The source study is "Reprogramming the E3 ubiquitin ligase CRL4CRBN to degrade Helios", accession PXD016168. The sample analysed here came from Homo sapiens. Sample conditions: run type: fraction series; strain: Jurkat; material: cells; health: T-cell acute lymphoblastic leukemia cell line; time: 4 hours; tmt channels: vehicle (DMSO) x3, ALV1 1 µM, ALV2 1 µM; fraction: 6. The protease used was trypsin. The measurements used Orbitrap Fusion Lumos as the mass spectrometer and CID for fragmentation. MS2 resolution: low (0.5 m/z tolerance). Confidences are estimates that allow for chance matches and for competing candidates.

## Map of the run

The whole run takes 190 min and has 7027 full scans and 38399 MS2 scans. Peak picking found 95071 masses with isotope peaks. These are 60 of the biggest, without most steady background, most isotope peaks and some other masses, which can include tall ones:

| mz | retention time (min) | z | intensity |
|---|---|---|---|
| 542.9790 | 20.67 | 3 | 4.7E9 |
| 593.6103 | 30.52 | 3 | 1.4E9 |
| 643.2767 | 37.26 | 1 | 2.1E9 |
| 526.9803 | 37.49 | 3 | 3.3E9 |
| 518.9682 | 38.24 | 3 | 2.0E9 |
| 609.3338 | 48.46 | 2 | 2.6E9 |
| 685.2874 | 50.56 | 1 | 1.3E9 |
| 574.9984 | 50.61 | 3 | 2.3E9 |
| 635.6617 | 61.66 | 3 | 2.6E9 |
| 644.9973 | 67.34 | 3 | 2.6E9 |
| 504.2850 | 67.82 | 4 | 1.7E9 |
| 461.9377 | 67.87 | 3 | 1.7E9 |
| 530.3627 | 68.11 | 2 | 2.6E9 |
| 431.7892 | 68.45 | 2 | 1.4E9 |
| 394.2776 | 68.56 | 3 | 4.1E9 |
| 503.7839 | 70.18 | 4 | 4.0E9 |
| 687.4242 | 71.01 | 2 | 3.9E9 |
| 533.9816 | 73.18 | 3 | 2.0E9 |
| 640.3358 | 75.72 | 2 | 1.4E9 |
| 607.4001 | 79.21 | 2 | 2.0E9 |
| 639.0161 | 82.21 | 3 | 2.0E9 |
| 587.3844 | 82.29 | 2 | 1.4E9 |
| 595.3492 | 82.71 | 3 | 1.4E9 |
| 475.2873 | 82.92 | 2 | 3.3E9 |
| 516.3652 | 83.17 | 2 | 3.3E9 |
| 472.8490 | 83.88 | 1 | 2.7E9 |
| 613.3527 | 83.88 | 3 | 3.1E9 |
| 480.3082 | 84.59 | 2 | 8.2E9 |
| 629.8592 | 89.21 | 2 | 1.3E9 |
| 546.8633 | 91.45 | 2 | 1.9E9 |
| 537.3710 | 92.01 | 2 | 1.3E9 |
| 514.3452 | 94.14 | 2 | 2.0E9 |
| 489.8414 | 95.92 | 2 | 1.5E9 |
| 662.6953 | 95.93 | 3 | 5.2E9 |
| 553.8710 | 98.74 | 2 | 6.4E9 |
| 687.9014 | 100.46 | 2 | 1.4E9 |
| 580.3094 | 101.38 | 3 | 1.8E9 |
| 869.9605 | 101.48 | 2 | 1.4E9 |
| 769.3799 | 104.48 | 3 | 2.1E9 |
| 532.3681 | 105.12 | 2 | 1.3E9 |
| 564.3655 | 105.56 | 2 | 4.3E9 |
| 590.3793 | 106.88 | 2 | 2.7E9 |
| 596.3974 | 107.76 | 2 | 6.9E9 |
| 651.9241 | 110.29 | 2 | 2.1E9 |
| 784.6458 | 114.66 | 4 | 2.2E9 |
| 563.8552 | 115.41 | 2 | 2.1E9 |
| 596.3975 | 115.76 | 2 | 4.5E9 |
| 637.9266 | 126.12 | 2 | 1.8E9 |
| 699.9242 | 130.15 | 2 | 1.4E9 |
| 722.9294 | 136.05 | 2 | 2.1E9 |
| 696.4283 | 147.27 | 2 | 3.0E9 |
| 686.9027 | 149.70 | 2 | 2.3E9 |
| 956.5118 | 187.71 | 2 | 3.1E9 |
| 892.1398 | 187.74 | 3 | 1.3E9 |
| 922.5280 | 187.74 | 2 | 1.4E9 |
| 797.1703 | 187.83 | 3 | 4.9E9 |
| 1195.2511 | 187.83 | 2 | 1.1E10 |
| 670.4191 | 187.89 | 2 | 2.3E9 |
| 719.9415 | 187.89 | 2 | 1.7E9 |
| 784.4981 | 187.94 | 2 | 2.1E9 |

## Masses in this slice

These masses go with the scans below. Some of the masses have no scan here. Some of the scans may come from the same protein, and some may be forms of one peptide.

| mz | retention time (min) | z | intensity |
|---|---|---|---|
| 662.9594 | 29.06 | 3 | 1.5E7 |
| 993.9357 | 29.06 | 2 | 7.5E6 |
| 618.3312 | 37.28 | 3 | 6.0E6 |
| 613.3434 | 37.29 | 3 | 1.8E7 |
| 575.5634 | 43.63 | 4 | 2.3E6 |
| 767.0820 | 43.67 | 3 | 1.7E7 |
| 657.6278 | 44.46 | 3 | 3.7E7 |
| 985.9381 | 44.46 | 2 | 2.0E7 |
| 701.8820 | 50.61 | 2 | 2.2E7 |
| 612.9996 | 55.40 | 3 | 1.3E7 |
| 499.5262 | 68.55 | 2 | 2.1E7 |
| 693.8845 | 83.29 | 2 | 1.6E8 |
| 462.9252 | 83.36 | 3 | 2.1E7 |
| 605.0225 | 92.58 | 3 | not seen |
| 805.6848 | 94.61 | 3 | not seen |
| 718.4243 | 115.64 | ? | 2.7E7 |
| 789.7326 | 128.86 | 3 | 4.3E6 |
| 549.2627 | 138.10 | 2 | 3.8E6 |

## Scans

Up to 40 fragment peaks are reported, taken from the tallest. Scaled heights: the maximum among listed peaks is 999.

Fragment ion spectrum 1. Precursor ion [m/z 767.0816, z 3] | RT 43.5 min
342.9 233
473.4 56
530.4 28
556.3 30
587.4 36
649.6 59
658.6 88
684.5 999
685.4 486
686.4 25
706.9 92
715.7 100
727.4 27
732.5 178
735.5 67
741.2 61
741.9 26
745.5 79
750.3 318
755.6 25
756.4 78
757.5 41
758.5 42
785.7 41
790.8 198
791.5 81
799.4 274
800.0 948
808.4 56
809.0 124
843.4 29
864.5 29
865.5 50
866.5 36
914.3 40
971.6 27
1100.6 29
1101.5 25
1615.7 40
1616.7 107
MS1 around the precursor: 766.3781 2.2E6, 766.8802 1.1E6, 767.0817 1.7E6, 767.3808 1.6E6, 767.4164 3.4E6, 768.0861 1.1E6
Rank 1: [+229.1629]-PTQSISQENTNSVPGGPK[+229.1629]
Conf.: very strong
From: Protein PRRC2B (PRRC2B, Q5JSZ5)
Ions assigned:
342.9,y5^2
473.4,y2
530.4,y3
556.3,b3
587.4,y4
649.6,b10-H2O^2
658.6,b10^2
684.5,y5
685.4,y5 iso1
715.7,b11^2
750.3,b12-H2O^2
756.4,b5
757.5,b5 iso1
799.4,b13-H2O^2
808.4,b13^2
843.4,b6
914.3,b16^2
971.6,b7
1100.6,b8
1101.5,b8 iso1
1615.7,b13

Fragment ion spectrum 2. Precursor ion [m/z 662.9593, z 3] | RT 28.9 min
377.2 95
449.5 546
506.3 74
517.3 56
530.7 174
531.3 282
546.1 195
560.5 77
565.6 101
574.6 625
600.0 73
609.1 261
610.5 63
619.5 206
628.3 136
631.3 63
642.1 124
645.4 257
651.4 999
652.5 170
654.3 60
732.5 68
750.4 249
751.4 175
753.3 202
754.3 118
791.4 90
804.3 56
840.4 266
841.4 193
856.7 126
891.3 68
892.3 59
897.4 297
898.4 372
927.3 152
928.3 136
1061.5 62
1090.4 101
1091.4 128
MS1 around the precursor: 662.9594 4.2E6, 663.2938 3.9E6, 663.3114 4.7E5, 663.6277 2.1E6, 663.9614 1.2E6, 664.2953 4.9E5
Rank 1: [+229.1629]-EYEVM[+15.9949]YSSSC[+57.0215]ETTR
Conf.: very strong
From: La-related protein 4 (LARP4, Q71RC2)
Ions assigned:
377.2,y3
449.5,b5^2
506.3,y4
546.1,y9^2
574.6,b7^2
610.5,y10-H2O^2
619.5,y10^2
651.4,b3
652.5,b3 iso1
750.4,b4
753.3,y6
754.3,y6 iso1
840.4,y7
856.7,b12^2
897.4,b5
927.3,y8
1090.4,y9

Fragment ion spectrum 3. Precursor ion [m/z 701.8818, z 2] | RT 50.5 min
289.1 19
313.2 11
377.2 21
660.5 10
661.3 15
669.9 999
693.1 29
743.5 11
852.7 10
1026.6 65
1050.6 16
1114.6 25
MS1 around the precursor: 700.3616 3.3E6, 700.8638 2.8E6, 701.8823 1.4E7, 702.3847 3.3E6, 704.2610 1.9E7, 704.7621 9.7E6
Rank 1: [+229.1629]-M[+15.9949]PGELVLENR
Conf.: strong
From: La-related protein 4 (LARP4, Q71RC2)
Ions assigned:
289.1,y2
377.2,b1
693.1,parent-H2O^2
1026.6,y9
1114.6,b8

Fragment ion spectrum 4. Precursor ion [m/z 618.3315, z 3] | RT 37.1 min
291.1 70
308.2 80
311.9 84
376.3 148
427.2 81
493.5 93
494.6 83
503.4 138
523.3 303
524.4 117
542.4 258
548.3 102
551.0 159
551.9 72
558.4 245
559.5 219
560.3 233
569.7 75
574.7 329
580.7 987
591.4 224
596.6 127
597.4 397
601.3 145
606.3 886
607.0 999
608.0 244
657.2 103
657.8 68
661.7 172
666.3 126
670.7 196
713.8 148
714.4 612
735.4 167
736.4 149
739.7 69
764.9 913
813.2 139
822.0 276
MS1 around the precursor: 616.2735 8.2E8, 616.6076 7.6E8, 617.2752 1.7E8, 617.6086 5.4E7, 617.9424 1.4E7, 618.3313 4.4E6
Rank 1: NPNTSEPQHLLVM[+15.9949]K[+229.1629]
Conf.: very strong
From: Sodium/potassium-transporting ATPase subunit alpha-1 (ATP1A1, P05023)
Ions assigned:
308.2,b3-H2O
311.9,y3^2
376.3,y1
427.2,b4
493.5,y6^2
503.4,b9^2
523.3,y2
524.4,y2 iso1
551.0,b10-H2O^2
580.7,y13^3
606.3,y8^2
666.3,b12^2
670.7,y9^2
713.8,y10^2
735.4,y4
739.7,b13^2
764.9,y11^2

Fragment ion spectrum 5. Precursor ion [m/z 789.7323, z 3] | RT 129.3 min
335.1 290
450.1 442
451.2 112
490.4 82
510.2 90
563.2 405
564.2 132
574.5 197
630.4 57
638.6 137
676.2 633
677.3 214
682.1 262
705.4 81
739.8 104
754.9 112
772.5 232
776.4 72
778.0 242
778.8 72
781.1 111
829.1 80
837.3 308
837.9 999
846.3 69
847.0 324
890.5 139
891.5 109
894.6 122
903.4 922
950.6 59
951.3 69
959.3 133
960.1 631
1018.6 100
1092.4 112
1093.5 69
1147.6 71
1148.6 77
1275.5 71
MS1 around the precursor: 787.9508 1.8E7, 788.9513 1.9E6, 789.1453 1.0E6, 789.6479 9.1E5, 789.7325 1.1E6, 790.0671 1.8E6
Rank 1: [+229.1629]-FLSQANQEQSDTILLDC[+57.0215]R
Conf.: very strong
From: Thiosulfate sulfurtransferase/rhodanese-like domain-containing protein 2 (TSTD2, Q5T7W7)
Ions assigned:
335.1,y2
450.1,y3
451.2,y3 iso1
490.4,b2
563.2,y4
564.2,y4 iso1
574.5,b8^2
638.6,b9^2
676.2,y5
677.3,y5 iso1
682.1,b10^2
705.4,b4
739.8,y12^2 or b11^2
776.4,b5
781.1,b12-H2O^2
837.3,b13-H2O^2
846.3,b13^2
890.5,y7 or b6
903.4,b14^2
950.6,b15-H2O^2
959.3,b15^2
1018.6,b7
1092.4,y9
1093.5,y9 iso1
1147.6,b8
1275.5,b9

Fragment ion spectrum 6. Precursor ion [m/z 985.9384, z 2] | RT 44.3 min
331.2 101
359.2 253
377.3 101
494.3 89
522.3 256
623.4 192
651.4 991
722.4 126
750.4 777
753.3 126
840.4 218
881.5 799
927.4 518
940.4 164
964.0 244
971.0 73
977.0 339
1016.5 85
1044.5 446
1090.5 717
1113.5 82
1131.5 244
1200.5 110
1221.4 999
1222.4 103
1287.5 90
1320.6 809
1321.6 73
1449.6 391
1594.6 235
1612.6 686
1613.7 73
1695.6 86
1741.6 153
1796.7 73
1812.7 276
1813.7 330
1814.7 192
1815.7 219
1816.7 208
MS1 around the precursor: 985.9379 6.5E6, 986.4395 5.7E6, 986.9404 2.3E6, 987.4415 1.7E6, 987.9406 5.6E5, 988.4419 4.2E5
Compared with scan 2, the neutral mass is about 15.99 Da lighter. Shared peaks include scan 2's b3, b4, y3, y6, y7, y8 and y9. Moved by the same mass: that scan's b5 to 881.5.
Rank 1: [+229.1629]-EYEVMYSSSC[+57.0215]ETTR
Conf.: very strong
From: La-related protein 4 (LARP4, Q71RC2)
Ions assigned:
331.2,a1
359.2,b1
377.3,y3
494.3,a2
522.3,b2
623.4,a3
651.4,b3
722.4,a4
750.4,b4
753.3,y6
840.4,y7
881.5,b5
927.4,y8
977.0,parent-H2O^2
1016.5,a6
1044.5,b6
1090.5,y9
1113.5,b7-H2O
1131.5,b7
1200.5,b8-H2O
1221.4,y10
1222.4,y10 iso1
1287.5,b9-H2O
1320.6,y11
1321.6,y11 iso1
1449.6,y12
1594.6,b11
1612.6,y13
1613.7,y13 iso1
1695.6,b12
1796.7,b13

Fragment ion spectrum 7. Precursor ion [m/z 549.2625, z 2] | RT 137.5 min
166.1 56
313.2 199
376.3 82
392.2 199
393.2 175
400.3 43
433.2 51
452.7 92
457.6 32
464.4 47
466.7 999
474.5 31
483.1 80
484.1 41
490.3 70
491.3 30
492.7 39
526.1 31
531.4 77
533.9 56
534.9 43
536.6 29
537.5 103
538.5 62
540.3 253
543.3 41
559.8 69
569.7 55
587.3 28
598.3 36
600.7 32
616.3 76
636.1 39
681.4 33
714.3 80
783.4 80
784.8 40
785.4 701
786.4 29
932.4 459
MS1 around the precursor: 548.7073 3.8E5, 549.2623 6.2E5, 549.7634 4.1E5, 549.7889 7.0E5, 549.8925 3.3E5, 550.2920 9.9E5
Rank 1: no confident match

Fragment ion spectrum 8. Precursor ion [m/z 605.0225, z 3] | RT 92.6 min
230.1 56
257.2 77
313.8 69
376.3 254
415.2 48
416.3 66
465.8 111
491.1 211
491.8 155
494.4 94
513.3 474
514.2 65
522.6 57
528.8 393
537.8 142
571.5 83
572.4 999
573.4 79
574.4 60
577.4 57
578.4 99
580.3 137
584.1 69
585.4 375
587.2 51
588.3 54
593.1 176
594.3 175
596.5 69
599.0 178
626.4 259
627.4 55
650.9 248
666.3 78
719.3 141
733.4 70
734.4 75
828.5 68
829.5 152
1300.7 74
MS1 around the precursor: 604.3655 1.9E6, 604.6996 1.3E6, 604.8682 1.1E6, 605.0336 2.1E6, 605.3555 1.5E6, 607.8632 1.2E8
Rank 1: [+229.1629]-IWHYTGSILHK[+229.1629]
Conf.: very strong
From: Eukaryotic translation initiation factor 2A (EIF2A, Q9BY44)
Ions assigned:
257.2,y2^2
313.8,y3^2
376.3,y1
415.2,b4^2
465.8,b5^2
491.1,y10^3
494.4,b6^2
513.3,y2
514.2,y2 iso1
528.8,b7-H2O^2
537.8,b7^2
585.4,b8-H2O^2
599.0,parent-H2O^3
626.4,y3
627.4,y3 iso1
650.9,b9^2
666.3,b3
719.3,b10^2
829.5,b4
1300.7,b9

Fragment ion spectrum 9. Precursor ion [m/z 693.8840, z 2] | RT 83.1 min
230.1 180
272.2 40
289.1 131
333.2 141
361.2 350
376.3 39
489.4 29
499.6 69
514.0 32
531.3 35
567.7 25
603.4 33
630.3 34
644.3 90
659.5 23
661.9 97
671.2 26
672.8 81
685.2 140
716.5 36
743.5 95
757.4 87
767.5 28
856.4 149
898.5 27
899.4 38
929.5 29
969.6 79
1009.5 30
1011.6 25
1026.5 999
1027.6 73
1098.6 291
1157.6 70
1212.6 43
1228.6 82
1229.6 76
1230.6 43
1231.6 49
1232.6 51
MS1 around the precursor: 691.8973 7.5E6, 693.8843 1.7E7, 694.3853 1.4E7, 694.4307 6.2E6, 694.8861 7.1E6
Compared with scan 3, this peptide measures about 16.00 Da lighter. Recurring here: that scan's y2 and y9. Moved by the same mass: scan 3's b1 to 361.2, b8 to 1098.6.
Rank 1: [+229.1629]-MPGELVLENR
Conf.: very strong
From: La-related protein 4 (LARP4, Q71RC2)
Ions assigned:
272.2,y2-NH3
289.1,y2
333.2,a1
361.2,b1
514.0,y9^2
531.3,y4
630.3,y5
644.3,b4
743.5,y6
757.4,b5
856.4,b6
929.5,y8
969.6,b7
1009.5,y9-NH3
1026.5,y9
1027.6,y9 iso1
1098.6,b8
1212.6,b9

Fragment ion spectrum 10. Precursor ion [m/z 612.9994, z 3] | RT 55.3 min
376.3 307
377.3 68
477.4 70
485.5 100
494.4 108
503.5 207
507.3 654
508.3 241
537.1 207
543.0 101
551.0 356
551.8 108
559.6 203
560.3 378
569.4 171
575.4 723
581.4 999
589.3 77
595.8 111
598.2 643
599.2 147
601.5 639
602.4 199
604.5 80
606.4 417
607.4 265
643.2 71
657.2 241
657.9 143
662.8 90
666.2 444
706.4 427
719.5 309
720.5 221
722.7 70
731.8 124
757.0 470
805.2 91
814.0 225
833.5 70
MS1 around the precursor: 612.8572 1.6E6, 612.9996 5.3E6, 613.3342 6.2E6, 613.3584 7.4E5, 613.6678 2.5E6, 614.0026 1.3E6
Relative to scan 4, the neutral mass is about 16.00 Da lighter. Recurring here: that scan's b9^2, b12^2 and y1. Moved by the same mass, divided by the ion's charge: scan 4's b13^2 to 731.8, y2 to 507.3, y4 to 719.5, y6^2 to 485.5, y8^2 to 598.2.
Rank 1: NPNTSEPQHLLVMK[+229.1629]
Conf.: very strong
From: Sodium/potassium-transporting ATPase subunit alpha-1 (ATP1A1, P05023)
Ions assigned:
376.3,y1
377.3,y1 iso1
485.5,y6^2
494.4,b9-H2O^2
503.5,b9^2
507.3,y2
508.3,y2 iso1
559.6,b10^2
575.4,y13^3
598.2,y8^2
606.4,y3
643.2,b6
662.8,y9^2
666.2,b12^2
719.5,y4
731.8,b13^2

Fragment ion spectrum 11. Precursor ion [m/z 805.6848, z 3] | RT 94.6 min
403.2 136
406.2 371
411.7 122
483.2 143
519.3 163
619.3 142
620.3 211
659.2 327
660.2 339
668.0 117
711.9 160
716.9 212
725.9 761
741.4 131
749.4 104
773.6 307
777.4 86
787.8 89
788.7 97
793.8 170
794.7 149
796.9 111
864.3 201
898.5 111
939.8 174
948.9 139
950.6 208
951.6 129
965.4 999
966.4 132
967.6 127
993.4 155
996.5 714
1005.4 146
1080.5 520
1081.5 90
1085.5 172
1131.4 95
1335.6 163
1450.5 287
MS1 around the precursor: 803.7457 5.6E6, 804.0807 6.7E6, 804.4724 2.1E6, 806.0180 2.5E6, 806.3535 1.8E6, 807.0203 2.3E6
Rank 1: [+229.1629]-M[+15.9949]QNWC[+57.0215]PSWSEDETLC[+57.0215]AR
Conf.: very strong
From: Eukaryotic translation initiation factor 2A (EIF2A, Q9BY44)
Ions assigned:
403.2,b4^2
406.2,y3
483.2,b5^2
519.3,y4
619.3,b3
620.3,y5
659.2,b8-H2O^2
711.9,b9^2
716.9,y12-H2O^2
725.9,y12^2
749.4,y6
777.4,a4
796.9,y13-H2O^2
864.3,y7
898.5,b12^2
939.8,b13-H2O^2
948.9,b13^2
965.4,b5
966.4,b5 iso1
993.4,y8
996.5,b14-H2O^2
1005.4,b14^2
1080.5,y9
1081.5,y9 iso1
1085.5,b15^2
1131.4,b7-H2O
1335.6,b8
1450.5,y12

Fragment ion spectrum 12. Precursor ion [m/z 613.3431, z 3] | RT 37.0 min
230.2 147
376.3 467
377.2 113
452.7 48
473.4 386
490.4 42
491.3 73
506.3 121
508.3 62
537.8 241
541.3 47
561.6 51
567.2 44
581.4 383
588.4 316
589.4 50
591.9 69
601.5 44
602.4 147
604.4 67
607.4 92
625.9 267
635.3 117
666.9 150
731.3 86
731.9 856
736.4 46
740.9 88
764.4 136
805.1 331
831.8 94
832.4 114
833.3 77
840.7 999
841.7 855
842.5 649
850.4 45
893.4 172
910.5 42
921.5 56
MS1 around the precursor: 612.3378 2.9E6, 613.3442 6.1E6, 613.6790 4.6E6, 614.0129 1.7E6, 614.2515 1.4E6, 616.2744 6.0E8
Rank 1: [+229.1629]-FEEEEK[+229.1629]PDK[+229.1629]
Conf.: very strong
From: Protein PRRC2B (PRRC2B, Q5JSZ5)
Ions assigned:
376.3,y1
473.4,y4^2
491.3,y2
506.3,b2
537.8,y5^2
588.4,y3
589.4,y3 iso1
602.4,y6^2
625.9,b6^2
635.3,b3
666.9,y7^2
731.3,y8^2
764.4,b4
893.4,b5

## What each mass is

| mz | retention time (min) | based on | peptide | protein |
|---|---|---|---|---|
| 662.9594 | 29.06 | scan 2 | [+229.1629]-EYEVM[+15.9949]YSSSC[+57.0215]ETTR | LARP4 |
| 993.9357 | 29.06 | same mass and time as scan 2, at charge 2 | [+229.1629]-EYEVM[+15.9949]YSSSC[+57.0215]ETTR | LARP4 |
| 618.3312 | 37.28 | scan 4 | NPNTSEPQHLLVM[+15.9949]K[+229.1629] | ATP1A1 |
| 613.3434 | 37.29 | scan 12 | [+229.1629]-FEEEEK[+229.1629]PDK[+229.1629] | PRRC2B |
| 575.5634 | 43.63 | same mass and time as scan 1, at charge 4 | [+229.1629]-PTQSISQENTNSVPGGPK[+229.1629] | PRRC2B |
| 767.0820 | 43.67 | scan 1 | [+229.1629]-PTQSISQENTNSVPGGPK[+229.1629] | PRRC2B |
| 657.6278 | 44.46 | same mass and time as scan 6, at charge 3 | [+229.1629]-EYEVMYSSSC[+57.0215]ETTR | LARP4 |
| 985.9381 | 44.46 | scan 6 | [+229.1629]-EYEVMYSSSC[+57.0215]ETTR | LARP4 |
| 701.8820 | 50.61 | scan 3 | [+229.1629]-M[+15.9949]PGELVLENR | LARP4 |
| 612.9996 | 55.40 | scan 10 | NPNTSEPQHLLVMK[+229.1629] | ATP1A1 |
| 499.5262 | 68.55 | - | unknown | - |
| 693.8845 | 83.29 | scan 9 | [+229.1629]-MPGELVLENR | LARP4 |
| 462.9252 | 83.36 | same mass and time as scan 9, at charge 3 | [+229.1629]-MPGELVLENR | LARP4 |
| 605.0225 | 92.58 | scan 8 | [+229.1629]-IWHYTGSILHK[+229.1629] | EIF2A |
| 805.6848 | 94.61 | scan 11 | [+229.1629]-M[+15.9949]QNWC[+57.0215]PSWSEDETLC[+57.0215]AR | EIF2A |
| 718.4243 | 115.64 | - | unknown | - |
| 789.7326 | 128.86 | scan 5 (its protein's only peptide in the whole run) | [+229.1629]-FLSQANQEQSDTILLDC[+57.0215]R | TSTD2 (rests on one peptide) |
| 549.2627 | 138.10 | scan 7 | unknown | - |

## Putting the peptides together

- Scans 1 and 12: 2 peptides of Protein PRRC2B (PRRC2B, Q5JSZ5). These scans cover residues 125-142 and 1020-1028 of its 2229 residues.
- Scans 2, 3, 6 and 9: 2 peptides of La-related protein 4 (LARP4, Q71RC2). These scans cover residues 67-80 and 494-503 of its 724 residues.
- Scans 8 and 11: 2 peptides of Eukaryotic translation initiation factor 2A (EIF2A, Q9BY44). These scans cover residues 128-144 and 389-399 of its 585 residues.